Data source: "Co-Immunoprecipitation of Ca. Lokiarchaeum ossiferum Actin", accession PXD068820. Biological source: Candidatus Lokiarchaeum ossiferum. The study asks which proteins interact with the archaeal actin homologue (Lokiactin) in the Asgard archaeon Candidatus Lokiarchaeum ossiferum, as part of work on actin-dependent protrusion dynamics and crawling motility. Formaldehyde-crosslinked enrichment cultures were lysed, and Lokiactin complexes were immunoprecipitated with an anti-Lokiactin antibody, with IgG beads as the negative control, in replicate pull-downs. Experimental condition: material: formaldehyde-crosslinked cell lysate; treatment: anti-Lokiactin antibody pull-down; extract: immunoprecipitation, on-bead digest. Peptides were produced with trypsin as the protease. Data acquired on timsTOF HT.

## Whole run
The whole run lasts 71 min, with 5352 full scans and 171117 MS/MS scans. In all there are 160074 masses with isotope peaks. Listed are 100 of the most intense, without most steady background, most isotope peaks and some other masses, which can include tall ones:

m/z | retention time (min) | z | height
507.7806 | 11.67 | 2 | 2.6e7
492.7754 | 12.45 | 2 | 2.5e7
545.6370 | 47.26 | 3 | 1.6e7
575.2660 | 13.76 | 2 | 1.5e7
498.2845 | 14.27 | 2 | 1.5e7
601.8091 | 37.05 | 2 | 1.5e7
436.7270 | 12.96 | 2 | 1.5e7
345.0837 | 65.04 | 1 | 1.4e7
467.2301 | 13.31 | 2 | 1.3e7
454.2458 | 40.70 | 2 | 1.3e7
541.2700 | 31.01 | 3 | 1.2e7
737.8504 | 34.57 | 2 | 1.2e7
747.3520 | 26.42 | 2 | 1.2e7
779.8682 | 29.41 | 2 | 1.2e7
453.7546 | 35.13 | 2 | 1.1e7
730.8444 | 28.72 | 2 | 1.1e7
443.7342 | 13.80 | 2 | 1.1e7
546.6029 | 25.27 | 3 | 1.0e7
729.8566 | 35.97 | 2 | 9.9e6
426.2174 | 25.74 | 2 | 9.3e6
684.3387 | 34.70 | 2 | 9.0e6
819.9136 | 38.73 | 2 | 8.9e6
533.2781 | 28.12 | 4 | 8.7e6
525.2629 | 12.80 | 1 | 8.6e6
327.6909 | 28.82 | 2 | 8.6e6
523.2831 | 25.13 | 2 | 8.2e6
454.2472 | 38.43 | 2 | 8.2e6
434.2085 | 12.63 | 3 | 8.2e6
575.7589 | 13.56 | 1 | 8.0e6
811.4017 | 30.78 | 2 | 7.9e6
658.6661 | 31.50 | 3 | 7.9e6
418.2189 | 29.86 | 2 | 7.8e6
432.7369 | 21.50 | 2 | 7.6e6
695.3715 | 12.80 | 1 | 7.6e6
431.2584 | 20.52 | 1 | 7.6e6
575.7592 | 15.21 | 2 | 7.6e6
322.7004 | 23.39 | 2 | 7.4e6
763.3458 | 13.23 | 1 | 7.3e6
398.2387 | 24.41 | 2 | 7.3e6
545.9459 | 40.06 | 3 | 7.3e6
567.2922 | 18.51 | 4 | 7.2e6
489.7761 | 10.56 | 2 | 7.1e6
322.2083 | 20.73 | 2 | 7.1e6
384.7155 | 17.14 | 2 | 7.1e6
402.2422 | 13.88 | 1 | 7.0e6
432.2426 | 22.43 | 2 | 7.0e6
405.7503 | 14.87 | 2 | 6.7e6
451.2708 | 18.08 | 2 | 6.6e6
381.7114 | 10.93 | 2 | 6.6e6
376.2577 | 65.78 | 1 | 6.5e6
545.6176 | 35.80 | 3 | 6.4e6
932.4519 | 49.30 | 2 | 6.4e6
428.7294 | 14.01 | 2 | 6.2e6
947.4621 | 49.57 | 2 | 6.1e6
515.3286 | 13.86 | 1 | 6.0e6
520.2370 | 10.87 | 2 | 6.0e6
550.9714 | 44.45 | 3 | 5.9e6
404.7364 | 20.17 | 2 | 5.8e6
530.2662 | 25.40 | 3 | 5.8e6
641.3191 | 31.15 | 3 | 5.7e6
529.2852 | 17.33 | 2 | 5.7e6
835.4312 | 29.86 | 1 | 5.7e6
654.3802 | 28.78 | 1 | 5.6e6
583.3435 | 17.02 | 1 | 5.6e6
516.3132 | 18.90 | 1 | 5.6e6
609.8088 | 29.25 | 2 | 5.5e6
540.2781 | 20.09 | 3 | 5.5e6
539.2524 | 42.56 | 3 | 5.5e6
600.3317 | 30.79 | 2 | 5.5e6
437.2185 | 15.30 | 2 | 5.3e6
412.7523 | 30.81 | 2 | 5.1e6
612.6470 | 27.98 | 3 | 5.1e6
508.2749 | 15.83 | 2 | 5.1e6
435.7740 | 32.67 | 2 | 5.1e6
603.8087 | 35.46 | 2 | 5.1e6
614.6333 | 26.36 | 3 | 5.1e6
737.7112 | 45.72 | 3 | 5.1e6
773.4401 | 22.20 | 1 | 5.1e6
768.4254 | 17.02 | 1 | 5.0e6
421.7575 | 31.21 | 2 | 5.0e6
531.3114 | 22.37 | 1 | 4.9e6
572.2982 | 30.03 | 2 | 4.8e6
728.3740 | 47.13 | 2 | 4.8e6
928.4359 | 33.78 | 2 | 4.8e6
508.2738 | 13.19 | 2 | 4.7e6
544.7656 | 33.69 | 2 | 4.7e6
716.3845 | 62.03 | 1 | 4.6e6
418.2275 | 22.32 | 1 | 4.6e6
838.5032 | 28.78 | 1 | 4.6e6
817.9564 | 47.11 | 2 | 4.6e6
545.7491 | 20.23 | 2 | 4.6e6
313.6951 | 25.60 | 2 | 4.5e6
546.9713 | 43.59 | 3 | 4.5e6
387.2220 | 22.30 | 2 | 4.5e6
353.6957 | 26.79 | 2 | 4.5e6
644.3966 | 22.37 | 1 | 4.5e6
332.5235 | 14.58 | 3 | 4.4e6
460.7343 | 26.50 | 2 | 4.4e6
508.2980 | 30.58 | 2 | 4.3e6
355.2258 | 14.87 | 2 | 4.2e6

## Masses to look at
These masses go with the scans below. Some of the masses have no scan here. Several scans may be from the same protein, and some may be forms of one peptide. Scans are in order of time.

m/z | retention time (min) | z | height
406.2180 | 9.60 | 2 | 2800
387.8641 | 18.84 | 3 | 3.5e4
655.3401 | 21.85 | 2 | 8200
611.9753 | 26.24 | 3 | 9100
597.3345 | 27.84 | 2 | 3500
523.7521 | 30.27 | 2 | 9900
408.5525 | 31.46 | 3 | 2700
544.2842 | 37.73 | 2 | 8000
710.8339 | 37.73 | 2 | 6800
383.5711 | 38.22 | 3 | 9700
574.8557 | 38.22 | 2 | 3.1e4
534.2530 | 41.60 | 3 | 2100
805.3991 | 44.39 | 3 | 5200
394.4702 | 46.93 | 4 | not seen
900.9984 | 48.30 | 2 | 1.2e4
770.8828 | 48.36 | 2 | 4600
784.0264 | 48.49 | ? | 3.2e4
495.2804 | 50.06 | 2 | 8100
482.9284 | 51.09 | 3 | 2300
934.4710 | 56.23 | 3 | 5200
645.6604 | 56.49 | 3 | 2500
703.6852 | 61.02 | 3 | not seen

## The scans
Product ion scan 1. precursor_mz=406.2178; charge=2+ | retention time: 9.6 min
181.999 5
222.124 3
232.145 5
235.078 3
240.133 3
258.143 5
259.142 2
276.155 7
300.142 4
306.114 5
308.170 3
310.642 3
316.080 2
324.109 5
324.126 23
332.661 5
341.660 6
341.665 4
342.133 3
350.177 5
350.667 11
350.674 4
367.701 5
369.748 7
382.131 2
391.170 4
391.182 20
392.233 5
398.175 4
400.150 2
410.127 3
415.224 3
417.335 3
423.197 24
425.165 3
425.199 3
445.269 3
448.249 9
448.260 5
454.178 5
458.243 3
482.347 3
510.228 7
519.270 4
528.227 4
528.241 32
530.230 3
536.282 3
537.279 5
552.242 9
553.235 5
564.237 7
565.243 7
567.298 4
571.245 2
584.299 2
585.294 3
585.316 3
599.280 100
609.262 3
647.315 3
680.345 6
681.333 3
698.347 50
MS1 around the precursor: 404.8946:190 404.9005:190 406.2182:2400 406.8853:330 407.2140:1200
Marked peaks:
ion	m/z
y2 +EK	276.155
y3 +D	391.182
y4 +H	528.241
y5 +A	599.280
y5++	300.142
y6 +V	698.347
b5	536.282
y2-H2O	258.143
y4-H2O	510.228
b6-H2O	647.315
internal VAH	308.170
internal VAHD	423.197
Ranked matches: {"IVAHDEK": 0.90}
Protein: GMP synthase [glutamine-hydrolyzing] (guaA, A0ABY6HYM2)

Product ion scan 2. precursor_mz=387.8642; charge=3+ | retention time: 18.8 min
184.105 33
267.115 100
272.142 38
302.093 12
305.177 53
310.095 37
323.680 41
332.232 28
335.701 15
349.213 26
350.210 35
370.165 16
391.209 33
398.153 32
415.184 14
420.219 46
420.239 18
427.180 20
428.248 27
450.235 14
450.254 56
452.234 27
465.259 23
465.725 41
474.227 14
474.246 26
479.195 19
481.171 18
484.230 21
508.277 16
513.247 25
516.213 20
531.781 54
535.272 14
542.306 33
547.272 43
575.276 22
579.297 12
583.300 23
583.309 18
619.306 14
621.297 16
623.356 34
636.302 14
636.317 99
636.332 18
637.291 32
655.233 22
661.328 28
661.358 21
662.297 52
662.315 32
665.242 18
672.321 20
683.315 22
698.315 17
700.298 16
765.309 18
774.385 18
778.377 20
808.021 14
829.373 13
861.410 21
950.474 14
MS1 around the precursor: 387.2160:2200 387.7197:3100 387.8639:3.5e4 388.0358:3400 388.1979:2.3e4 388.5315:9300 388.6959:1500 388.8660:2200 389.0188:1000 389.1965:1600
Marked peaks: none
Ranked matches: none found

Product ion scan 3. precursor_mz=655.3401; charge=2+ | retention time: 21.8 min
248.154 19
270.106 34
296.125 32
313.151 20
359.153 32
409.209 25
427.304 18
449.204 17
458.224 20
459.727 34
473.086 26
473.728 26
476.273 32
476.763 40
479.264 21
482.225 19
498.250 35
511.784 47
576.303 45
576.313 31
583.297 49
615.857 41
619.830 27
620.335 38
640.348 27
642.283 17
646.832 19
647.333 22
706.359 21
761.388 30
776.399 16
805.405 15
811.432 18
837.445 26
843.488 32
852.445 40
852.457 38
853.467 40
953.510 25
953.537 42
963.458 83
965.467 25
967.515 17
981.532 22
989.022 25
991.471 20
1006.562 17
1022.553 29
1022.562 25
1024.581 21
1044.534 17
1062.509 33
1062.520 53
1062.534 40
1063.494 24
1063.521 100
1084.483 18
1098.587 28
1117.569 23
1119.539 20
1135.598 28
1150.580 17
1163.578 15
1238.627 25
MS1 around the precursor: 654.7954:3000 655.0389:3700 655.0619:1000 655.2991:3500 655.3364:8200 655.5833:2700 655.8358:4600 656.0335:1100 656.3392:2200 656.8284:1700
Marked peaks:
ion	m/z
y4	476.273
y7 +GRY	852.457
y9 +AV	1022.562
y9++	511.784
y10++ +E	576.303
y11 +S	1238.627
y11++	619.830
b4	359.153
b5 +V	458.224
b9	963.458
b9++	482.225
b10 +V	1062.520
b11 +T	1163.578
b3-H2O	270.106
precursor-NH3++	646.832
y11++ isotope	620.335
precursor-NH3++ isotope	647.333
y7 isotope	853.467
Ranked matches: {"ASEAVGRYEVTK": 0.99}
Protein: Chromosome partition protein Smc (NEF87_001709, A0ABY6HS80)

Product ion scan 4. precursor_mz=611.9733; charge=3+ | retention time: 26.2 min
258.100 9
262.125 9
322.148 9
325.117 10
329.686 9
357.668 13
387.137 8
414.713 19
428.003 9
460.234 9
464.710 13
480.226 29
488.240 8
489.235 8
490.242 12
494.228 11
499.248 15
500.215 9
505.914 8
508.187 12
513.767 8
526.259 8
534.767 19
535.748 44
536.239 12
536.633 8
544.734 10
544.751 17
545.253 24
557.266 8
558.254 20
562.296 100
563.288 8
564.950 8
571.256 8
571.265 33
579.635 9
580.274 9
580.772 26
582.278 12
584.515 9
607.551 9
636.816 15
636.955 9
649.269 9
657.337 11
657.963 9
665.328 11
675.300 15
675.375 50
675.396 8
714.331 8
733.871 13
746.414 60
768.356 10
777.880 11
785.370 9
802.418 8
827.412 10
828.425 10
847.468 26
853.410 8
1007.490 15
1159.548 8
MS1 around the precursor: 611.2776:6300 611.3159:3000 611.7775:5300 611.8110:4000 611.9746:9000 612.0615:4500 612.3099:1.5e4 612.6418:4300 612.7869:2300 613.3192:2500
Marked peaks:
ion	m/z
y5	562.296
y6 +I	675.375
y7 +A	746.414
y8 +T	847.468
y9 +C[Carbamidomethyl]	1007.490
y14++	777.880
b5	488.240
b7 +PE	714.331
b7++	357.668
b8 +L	827.412
b9++ +C[Carbamidomethyl]	494.228
b10++ +T	544.751
b11 +A	1159.548
b11++	580.274
b12++ +I	636.816
b13++ +G	665.328
y13-NH3++	733.871
b3-H2O	262.125
b10-H2O++	535.748
b11-H2O++	571.265
internal PELC[Carbamidomethyl]	500.215
Ranked matches: {"AAHAHPELC[Carbamidomethyl]TAIGTQTR": 0.99}
Protein: Inositol 2-dehydrogenase/D-chiro-inositol 3-dehydrogenase (NEF87_002885, A0ABY6HSV7)

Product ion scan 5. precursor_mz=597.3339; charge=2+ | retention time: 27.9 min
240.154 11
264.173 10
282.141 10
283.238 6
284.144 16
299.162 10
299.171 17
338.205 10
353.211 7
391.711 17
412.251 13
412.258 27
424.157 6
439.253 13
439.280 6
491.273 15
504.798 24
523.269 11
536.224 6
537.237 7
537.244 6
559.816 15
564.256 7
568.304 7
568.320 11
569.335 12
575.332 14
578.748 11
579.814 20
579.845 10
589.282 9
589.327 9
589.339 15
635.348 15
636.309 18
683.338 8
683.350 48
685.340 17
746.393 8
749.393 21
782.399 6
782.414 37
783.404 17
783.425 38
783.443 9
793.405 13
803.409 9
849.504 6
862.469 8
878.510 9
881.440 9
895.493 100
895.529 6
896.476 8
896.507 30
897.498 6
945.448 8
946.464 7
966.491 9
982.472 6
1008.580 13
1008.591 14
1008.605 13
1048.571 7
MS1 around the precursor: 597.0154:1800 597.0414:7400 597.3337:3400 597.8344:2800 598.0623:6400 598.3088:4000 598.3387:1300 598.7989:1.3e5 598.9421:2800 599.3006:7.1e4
Marked peaks:
ion	m/z
y5	568.320
y6 +D	683.350
y7 +V	782.414
y7++	391.711
y8 +L	895.493
y9 +I	1008.580
y9++	504.798
b3 +GQI	299.171
b4 +L	412.258
y8-H2O++	439.253
y10-H2O++	559.816
b3-NH3	282.141
b8-NH3	803.409
internal DGHN	424.157
Ranked matches: {"GQILVDGHNIK": 0.99}
Protein: Vitamin B12 import ATP-binding protein BtuD (NEF87_003970, A0ABY6HW00)

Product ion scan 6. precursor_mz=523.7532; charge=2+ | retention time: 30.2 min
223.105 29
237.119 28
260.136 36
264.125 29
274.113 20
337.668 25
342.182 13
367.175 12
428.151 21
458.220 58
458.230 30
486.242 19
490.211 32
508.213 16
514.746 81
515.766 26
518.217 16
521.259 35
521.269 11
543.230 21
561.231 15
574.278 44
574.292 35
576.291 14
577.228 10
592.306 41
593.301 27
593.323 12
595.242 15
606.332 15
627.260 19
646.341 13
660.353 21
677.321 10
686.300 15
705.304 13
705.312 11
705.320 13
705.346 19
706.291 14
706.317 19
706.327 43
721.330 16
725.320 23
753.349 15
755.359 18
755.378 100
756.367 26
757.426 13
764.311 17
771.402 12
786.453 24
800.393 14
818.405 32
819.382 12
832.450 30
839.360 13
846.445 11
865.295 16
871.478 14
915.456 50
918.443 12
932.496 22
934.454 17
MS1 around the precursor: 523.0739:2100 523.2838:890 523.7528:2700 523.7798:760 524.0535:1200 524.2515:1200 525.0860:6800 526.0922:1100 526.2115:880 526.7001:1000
Marked peaks:
ion	m/z
y5	574.278
y6 +M	705.320
y7 +I	818.405
y8 +P	915.456
y8++	458.230
b3 +MPI	342.182
y7-H2O	800.393
precursor-H2O++	514.746
Ranked matches: {"MPIMPDQSK": 0.98}
Protein: Photosystem I iron-sulfur center (NEF87_002028, A0ABY6HQG3)

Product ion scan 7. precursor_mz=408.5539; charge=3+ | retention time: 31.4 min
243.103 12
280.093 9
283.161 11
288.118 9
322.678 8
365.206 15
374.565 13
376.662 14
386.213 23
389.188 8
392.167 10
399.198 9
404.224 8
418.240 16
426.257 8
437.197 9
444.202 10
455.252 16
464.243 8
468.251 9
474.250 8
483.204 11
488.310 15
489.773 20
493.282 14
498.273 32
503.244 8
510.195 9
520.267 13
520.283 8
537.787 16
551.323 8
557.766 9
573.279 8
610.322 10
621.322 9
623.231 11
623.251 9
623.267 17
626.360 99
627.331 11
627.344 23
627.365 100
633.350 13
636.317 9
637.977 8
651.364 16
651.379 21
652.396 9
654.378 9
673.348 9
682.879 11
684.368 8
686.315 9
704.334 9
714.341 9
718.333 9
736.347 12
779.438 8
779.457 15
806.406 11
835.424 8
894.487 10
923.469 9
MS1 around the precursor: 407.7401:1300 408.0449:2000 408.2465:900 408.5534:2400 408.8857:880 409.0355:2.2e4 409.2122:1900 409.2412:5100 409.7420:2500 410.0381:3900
Marked peaks:
ion	m/z
y4	488.310
y5 +Y	651.364
y6 +K	779.457
y7 +D	894.487
y8++ +T	498.273
b5	573.279
b6 +Y	736.347
y5-H2O	633.350
b6-H2O	718.333
Ranked matches: {"EVTDKYDLIK": 0.80}
Protein: Chromosome partition protein Smc (NEF87_001709, A0ABY6HS80), if the peptide is right

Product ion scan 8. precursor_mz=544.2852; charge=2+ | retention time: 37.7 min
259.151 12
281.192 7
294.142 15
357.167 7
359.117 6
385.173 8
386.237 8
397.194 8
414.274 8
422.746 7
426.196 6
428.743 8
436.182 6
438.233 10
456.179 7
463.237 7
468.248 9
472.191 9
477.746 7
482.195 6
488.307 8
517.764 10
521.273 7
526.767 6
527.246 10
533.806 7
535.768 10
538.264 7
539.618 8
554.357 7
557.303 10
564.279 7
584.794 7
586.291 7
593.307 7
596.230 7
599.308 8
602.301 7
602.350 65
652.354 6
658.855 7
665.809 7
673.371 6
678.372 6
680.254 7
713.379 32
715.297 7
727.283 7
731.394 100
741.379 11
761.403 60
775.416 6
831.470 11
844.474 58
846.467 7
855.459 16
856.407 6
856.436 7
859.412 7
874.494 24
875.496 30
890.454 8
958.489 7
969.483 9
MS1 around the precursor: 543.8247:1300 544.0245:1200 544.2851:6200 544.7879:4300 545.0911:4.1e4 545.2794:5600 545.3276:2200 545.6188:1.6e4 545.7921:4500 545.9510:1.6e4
Marked peaks:
ion	m/z
y4	488.307
y5 +N	602.350
y6 +E	731.394
y7 +I	844.474
y7++	422.746
b6	715.297
y6-H2O	713.379
precursor-NH3++	535.768
internal END	359.117
Ranked matches: {"ENIENDLLK": 0.98}
Protein: Chromosome partition protein Smc (NEF87_001709, A0ABY6HS80)

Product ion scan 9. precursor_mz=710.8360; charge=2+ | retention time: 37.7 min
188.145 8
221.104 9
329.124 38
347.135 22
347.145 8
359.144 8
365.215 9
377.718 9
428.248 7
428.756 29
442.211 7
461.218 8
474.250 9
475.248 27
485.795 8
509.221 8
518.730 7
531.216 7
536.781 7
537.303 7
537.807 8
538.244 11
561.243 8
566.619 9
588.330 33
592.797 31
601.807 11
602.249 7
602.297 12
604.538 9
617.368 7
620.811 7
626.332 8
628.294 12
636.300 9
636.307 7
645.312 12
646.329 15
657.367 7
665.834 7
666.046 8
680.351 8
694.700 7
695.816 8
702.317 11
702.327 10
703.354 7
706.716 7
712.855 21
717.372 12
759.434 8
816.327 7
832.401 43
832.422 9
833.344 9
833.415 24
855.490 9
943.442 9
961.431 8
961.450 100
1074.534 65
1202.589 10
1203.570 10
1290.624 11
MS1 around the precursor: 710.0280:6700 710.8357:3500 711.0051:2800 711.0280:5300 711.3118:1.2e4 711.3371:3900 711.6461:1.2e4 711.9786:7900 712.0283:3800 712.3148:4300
Marked peaks:
ion	m/z
y4	475.248
y5 +L	588.330
y6 +E	717.372
y7 +D	832.401
y8 +E	961.450
y9 +L	1074.534
y10 +Q	1202.589
y10++	601.807
y11++ +S	645.312
b3 +MSQ	347.135
b7	833.344
y8-H2O	943.442
y10-H2O++	592.797
y11-H2O++	636.307
b3-H2O	329.124
b4-H2O	442.211
precursor-NH3++	702.317
Ranked matches: {"MSQLEDELEQAK": 0.99}
Protein: Chromosome partition protein Smc (NEF87_001709, A0ABY6HS80)

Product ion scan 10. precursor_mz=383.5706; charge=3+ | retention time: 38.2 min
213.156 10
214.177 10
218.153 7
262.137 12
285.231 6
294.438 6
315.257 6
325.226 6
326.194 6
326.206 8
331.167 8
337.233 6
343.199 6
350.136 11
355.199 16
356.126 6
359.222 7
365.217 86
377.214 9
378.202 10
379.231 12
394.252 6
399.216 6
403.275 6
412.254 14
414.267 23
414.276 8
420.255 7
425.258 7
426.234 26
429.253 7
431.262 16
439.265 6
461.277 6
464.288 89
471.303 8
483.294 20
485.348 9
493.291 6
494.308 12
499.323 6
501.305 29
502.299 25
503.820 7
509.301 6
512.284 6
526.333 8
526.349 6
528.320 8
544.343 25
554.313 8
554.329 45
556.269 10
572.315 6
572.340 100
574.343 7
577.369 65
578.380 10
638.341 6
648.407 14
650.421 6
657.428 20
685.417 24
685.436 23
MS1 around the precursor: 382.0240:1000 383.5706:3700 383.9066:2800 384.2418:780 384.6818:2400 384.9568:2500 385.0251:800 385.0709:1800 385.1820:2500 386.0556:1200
Marked peaks:
ion	m/z
y2 +AK	218.153
y3 +F	365.217
y4 +V	464.288
y5 +L	577.369
y6 +A	648.407
b4	414.267
b5 +S	501.305
b6 +A	572.340
b7 +L	685.417
y7-H2O++	359.222
y10-NH3++	502.299
b3-H2O	325.226
b3-NH3	326.206
b5-H2O	483.294
b6-H2O	554.329
b10-NH3++	493.291
a6	544.343
a7	657.428
internal ASAL	343.199
internal ALVF	431.262
Ranked matches: {"KLTASALVFAK": 0.99}
Protein: DNA-binding protein HMt-2 (NEF87_003444, A0ABY6HXH5)

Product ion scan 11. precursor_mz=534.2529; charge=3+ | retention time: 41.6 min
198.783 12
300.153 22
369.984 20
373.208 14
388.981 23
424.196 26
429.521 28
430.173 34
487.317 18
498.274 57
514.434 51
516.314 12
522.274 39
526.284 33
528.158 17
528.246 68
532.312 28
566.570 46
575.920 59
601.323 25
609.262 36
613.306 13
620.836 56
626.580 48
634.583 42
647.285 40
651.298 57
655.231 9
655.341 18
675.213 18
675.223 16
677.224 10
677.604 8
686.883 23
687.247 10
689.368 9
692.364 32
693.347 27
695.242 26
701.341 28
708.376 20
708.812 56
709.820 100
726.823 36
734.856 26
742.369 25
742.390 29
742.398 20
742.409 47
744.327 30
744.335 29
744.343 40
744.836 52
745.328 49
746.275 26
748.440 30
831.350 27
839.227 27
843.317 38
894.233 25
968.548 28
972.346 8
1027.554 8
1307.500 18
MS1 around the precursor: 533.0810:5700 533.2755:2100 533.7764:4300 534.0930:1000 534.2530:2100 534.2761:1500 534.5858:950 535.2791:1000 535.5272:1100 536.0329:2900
Marked peaks:
ion	m/z
y4	516.314
y6 +PE	742.409
y10++	651.298
y11++ +D	708.812
y12++ +A	744.335
b3 +LAD	300.153
b7++	430.173
precursor-H2O+++	528.246
y12++ isotope	744.836
Ranked matches: {"LADDC[Carbamidomethyl]HFPEIIDR": 0.90}
Protein: HTH arsR-type domain-containing protein (NEF87_003836, A0ABY6HY92)

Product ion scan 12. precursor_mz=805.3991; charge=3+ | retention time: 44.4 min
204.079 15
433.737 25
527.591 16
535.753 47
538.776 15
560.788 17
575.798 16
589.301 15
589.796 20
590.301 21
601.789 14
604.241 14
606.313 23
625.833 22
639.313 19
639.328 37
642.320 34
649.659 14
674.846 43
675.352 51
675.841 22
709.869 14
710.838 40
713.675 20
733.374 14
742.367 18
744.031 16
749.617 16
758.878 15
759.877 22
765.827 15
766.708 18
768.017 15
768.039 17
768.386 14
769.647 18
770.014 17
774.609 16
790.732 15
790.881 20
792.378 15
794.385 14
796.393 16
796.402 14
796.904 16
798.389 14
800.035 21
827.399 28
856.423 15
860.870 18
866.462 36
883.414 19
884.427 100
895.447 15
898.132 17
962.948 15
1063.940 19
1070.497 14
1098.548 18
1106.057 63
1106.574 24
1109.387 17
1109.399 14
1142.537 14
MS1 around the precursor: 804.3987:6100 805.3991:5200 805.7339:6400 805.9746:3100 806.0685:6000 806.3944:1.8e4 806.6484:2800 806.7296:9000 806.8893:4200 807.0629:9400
Marked peaks: none
Ranked matches: no reliable match

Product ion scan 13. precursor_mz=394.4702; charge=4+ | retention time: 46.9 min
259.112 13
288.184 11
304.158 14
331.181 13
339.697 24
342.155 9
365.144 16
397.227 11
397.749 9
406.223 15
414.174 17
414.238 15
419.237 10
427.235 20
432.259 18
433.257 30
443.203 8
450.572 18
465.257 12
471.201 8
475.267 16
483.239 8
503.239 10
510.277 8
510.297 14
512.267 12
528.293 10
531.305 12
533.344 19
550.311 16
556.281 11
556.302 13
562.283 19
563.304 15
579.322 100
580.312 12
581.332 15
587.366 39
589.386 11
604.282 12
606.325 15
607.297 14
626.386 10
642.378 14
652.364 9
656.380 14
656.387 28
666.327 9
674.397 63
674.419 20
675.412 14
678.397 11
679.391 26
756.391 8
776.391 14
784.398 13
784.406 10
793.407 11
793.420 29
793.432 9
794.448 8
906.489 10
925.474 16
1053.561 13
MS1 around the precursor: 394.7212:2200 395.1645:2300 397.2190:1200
Marked peaks:
ion	m/z
y3 +ERK	432.259
y4 +F	579.322
y5 +V	678.397
y5++	339.697
y6 +D	793.420
y7 +I	906.489
y8 +F	1053.561
y3-H2O	414.238
y5-NH3++	331.181
y6-NH3	776.391
y11-NH3++	666.327
b10-H2O++	563.304
internal GHTF	443.203
Ranked matches: {"IIGHTFIDVFERK": 0.99}
Protein: GMP synthase [glutamine-hydrolyzing] (guaA, A0ABY6HYM2)

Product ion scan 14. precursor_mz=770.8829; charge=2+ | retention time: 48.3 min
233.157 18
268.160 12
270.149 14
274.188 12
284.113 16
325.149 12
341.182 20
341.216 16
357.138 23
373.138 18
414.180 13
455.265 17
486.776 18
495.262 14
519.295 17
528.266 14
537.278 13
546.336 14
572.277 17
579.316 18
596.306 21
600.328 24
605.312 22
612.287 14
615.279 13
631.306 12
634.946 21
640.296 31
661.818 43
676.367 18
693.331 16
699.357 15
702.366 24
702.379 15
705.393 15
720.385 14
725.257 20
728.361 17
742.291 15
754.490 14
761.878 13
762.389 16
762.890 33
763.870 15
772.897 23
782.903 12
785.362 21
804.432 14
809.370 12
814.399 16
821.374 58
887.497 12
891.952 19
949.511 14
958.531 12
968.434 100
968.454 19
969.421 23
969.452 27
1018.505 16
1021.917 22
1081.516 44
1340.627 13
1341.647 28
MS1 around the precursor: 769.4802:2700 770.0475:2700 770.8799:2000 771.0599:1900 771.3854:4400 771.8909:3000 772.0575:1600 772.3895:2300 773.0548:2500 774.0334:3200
Marked peaks:
ion	m/z
y7	821.374
y8 +F	968.434
y9 +L	1081.516
y12 +SAT	1340.627
b7	720.385
y12-H2O++	661.818
b3-H2O	270.149
b4-H2O	341.182
b7-H2O	702.379
precursor-H2O++	761.878
Ranked matches: {"TVSATLFEDPEGFK": 0.90}
Protein: Inositol 2-dehydrogenase/D-chiro-inositol 3-dehydrogenase (NEF87_002885, A0ABY6HSV7)

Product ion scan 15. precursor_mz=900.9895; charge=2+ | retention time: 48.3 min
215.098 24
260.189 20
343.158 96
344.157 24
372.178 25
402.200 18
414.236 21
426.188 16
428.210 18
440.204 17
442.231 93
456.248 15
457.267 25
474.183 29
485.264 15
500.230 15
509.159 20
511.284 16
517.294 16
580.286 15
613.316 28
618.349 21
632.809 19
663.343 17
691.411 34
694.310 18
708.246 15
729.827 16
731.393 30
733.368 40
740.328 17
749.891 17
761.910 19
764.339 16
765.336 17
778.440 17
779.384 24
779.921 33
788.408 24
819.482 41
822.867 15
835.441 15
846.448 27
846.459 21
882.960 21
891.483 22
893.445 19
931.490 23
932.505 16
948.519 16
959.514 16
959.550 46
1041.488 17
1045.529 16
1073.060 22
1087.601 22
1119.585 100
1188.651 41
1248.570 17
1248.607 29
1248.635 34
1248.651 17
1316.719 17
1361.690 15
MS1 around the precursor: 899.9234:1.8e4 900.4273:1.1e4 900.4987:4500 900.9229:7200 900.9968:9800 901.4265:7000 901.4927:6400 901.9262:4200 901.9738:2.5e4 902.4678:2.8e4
Marked peaks:
ion	m/z
y4	517.294
y5 +T	618.349
y6 +D	733.368
y7 +L	846.459
y8 +L	959.550
y9 +Q	1087.601
y10 +T	1188.651
y11 +Q	1316.719
y13++ +EL	779.921
b3 +IEE	372.178
b4 +L	485.264
b5 +Q	613.316
y14-H2O++	835.441
a4	457.267
internal DTQE	474.183
Ranked matches: {"IEELQTQLLDTQELK": 0.99}
Protein: Chromosome partition protein Smc (NEF87_001709, A0ABY6HS80)

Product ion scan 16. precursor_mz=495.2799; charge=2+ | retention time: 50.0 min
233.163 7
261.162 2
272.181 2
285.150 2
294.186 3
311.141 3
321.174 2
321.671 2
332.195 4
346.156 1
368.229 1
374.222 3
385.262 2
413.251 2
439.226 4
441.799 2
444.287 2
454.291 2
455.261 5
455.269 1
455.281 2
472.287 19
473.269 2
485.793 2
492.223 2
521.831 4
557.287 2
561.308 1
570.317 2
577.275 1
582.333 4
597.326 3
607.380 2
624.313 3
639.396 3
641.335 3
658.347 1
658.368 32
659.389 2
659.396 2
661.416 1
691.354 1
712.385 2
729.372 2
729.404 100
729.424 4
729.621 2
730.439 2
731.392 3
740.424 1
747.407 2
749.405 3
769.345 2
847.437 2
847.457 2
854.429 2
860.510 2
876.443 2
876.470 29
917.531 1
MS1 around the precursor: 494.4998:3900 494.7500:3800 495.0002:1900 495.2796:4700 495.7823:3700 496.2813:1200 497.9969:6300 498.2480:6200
Marked peaks:
ion	m/z
y3 +PLR	385.262
y4 +S	472.287
y5 +W	658.368
y6 +A	729.404
y7 +F	876.470
b2 +IF	261.162
b3 +A	332.195
y3-NH3	368.229
y4-NH3	455.261
y5-NH3	641.335
y5-NH3++	321.174
y6-NH3	712.385
a2	233.163
internal FAWS	492.223
Ranked matches: {"IFAWSPLR": 0.99}
Protein: DNA-binding protein HMt-2 (NEF87_003444, A0ABY6HXH5)

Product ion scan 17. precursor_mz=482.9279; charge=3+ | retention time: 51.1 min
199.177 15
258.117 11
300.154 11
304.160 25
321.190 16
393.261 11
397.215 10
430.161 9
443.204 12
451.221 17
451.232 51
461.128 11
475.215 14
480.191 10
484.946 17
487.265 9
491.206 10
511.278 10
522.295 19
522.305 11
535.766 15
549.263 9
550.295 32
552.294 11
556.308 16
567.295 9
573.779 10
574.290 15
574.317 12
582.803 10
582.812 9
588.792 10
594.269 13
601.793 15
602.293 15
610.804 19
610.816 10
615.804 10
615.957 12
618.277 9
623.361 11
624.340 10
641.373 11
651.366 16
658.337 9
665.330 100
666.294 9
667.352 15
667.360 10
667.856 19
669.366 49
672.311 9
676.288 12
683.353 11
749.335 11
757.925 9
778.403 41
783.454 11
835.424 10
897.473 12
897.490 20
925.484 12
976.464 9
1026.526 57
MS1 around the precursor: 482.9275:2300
Relative to scan 13, this peptide measures about 128.09 Da lighter. Moved by the same mass: that scan's y3 to 304.160 (y2 here), y4 to 451.232 (y3 here), y5 to 550.295 (y4 here), y6 to 665.330 (y5 here), y7 to 778.403 (y6 here).
Marked peaks:
ion	m/z
y2 +ER	304.160
y3 +F	451.232
y4 +V	550.295
y5 +D	665.330
y6 +I	778.403
y7 +F	925.484
y8 +T	1026.526
y10++ +GH	610.804
y11++ +I	667.352
b5	522.305
b6 +F	669.366
b8 +ID	897.490
y9-NH3++	573.779
y10-H2O++	601.793
y10-NH3++	602.293
y11-H2O++	658.337
b6-H2O	651.366
a2	199.177
internal GHTF	443.204
y11++ isotope	667.856
Ranked matches: {"IIGHTFIDVFER": 0.99}
Protein: GMP synthase [glutamine-hydrolyzing] (guaA, A0ABY6HYM2)

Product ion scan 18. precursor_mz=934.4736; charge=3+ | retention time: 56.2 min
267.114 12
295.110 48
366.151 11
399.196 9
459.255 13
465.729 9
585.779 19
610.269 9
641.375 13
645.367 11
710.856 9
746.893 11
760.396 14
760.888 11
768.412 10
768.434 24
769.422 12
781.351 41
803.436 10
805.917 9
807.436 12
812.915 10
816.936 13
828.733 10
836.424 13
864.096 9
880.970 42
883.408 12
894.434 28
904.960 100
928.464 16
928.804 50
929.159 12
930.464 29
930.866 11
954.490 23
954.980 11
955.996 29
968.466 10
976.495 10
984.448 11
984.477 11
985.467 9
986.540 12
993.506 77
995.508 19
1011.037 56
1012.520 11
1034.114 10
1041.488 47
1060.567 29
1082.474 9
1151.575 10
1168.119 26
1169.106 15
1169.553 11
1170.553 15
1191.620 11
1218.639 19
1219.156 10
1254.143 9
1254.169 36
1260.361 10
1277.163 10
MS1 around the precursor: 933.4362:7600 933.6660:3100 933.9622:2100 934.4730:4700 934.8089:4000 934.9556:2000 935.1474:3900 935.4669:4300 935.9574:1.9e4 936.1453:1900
Marked peaks:
ion	m/z
y7	883.408
y8 +T	984.477
y9 +G	1041.488
y10 +Q	1169.553
y14++	812.915
y16++ +PS	904.960
y17++ +V	954.490
y18++ +L	1011.037
y19++ +V	1060.567
y21++ +SQ	1168.119
y22++ +T	1218.639
y23++ +A	1254.169
b2 +YM	295.110
b3 +A	366.151
b7	781.351
b8 +L	894.434
b9 +V	993.506
b13++	710.856
b14++ +V	760.396
b15++ +L	816.936
b16++ +Q	880.970
b21++	1170.553
b9-NH3	976.495
a2	267.114
precursor-H2O+++	928.464
precursor-NH3+++	928.804
Ranked matches: {"YMATSQVLVPSKDVLQGTEEYLVCK": 0.99}

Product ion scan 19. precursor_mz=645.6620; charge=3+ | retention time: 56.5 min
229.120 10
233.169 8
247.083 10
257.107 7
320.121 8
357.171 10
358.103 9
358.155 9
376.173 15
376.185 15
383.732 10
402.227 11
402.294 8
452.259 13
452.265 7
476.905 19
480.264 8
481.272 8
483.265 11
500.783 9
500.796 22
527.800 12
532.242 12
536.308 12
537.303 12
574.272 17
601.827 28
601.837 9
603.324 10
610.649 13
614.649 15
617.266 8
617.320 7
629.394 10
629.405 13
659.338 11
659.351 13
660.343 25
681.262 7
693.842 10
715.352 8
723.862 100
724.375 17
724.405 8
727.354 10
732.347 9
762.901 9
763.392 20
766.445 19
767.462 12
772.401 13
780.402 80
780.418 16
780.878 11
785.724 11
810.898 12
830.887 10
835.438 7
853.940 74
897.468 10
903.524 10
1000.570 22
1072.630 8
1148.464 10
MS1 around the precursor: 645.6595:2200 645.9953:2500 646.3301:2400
Marked peaks:
ion	m/z
y5	629.394
y6 +H	766.445
y6++	383.732
y7 +H	903.524
y7++	452.259
y8 +P	1000.570
y8++	500.783
y9++ +A	536.308
y10++ +M	601.827
y11++ +D	659.338
y12++ +E	723.862
y13++ +L	780.402
y14++ +F	853.940
b2 +DL	229.120
b3 +F	376.185
y9-NH3++	527.800
y12-NH3++	715.352
Ranked matches: {"DLFLEDMAPHHLDLIR": 0.99}
Protein: Inositol 2-dehydrogenase/D-chiro-inositol 3-dehydrogenase (NEF87_002885, A0ABY6HSV7)

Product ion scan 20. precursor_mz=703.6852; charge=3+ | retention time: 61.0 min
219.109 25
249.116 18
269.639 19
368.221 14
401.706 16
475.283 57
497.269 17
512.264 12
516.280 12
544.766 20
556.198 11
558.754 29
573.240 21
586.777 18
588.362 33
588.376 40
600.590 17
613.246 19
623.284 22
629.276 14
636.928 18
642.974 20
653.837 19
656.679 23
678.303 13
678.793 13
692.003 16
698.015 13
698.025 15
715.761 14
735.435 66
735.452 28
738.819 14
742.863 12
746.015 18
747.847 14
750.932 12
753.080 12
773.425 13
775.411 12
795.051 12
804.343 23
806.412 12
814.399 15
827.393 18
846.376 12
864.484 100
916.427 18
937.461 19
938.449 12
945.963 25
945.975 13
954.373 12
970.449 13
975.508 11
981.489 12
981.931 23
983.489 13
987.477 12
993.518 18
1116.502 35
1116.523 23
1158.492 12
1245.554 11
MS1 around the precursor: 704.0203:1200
Marked peaks:
ion	m/z
y4	475.283
y5 +L	588.376
y6 +F	735.435
y6++	368.221
y7 +E	864.484
y8 +E	993.518
y8++	497.269
y16++	945.963
y17++ +A	981.489
b2 +FA	219.109
b8	916.427
b9 +A	987.477
b10 +E	1116.502
b10++	558.754
b11 +E	1245.554
b11++	623.284
y8-H2O	975.508
y14-H2O++	806.412
y16-NH3++	937.461
b9-NH3	970.449
b12-H2O++	678.793
precursor-NH3+++	698.015
Ranked matches: {"FANFHLADAEEEFLTNLK": 0.99}
Protein: GMP synthase [glutamine-hydrolyzing] (guaA, A0ABY6HYM2)

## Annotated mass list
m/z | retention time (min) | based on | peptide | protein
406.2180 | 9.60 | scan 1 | IVAHDEK | guaA
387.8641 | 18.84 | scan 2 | unknown | -
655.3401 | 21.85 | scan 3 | ASEAVGRYEVTK | Chromosome partition protein Smc (A0ABY6HS80)
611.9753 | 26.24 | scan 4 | AAHAHPELC[Carbamidomethyl]TAIGTQTR | Inositol 2-dehydrogenase/D-chiro-inositol 3-dehydrogenase (A0ABY6HSV7)
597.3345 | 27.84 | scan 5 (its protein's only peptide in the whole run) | GQILVDGHNIK | Vitamin B12 import ATP-binding protein BtuD (A0ABY6HW00) (rests on one peptide)
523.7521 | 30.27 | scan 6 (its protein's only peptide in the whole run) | MPIMPDQSK | Photosystem I iron-sulfur center (A0ABY6HQG3) (rests on one peptide)
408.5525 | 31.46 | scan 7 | EVTDKYDLIK (uncertain) | Chromosome partition protein Smc (A0ABY6HS80), if the peptide is right
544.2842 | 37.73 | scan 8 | ENIENDLLK | Chromosome partition protein Smc (A0ABY6HS80)
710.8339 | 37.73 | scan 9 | MSQLEDELEQAK | Chromosome partition protein Smc (A0ABY6HS80)
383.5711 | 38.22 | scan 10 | KLTASALVFAK | DNA-binding protein HMt-2 (A0ABY6HXH5)
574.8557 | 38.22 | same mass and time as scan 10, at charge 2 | KLTASALVFAK | DNA-binding protein HMt-2 (A0ABY6HXH5)
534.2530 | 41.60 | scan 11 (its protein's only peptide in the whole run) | LADDC[Carbamidomethyl]HFPEIIDR | HTH arsR-type domain-containing protein (A0ABY6HY92) (rests on one peptide)
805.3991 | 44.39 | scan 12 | unknown | -
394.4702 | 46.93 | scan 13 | IIGHTFIDVFERK | guaA
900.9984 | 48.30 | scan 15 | IEELQTQLLDTQELK | Chromosome partition protein Smc (A0ABY6HS80)
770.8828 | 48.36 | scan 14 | TVSATLFEDPEGFK | Inositol 2-dehydrogenase/D-chiro-inositol 3-dehydrogenase (A0ABY6HSV7)
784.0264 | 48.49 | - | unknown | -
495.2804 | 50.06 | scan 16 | IFAWSPLR | DNA-binding protein HMt-2 (A0ABY6HXH5)
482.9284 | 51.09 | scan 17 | IIGHTFIDVFER | guaA
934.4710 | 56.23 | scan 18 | YMATSQVLVPSKDVLQGTEEYLVCK | -
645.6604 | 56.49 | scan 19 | DLFLEDMAPHHLDLIR | Inositol 2-dehydrogenase/D-chiro-inositol 3-dehydrogenase (A0ABY6HSV7)
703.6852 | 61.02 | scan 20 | FANFHLADAEEEFLTNLK | guaA

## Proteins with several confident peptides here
- Scans 1, 13, 17 and 20: 4 peptides of GMP synthase [glutamine-hydrolyzing] (guaA, A0ABY6HYM2). These scans cover residues 98-104, 273-290 and 301-313 of its 520 residues.
- Scans 3, 8, 9 and 15: 4 peptides of Chromosome partition protein Smc (NEF87_001709, A0ABY6HS80). These scans cover residues 353-367, 463-471, 488-499 and 555-566 of its 634 residues. Scan 7 may belong here too.
- Scans 4, 14 and 19: 3 peptides of Inositol 2-dehydrogenase/D-chiro-inositol 3-dehydrogenase (NEF87_002885, A0ABY6HSV7). These scans cover residues 117-133, 179-194 and 278-291 of its 370 residues.
- Scans 10 and 16: 2 peptides of DNA-binding protein HMt-2 (NEF87_003444, A0ABY6HXH5). These scans cover residues 7-14 and 43-53 of its 72 residues.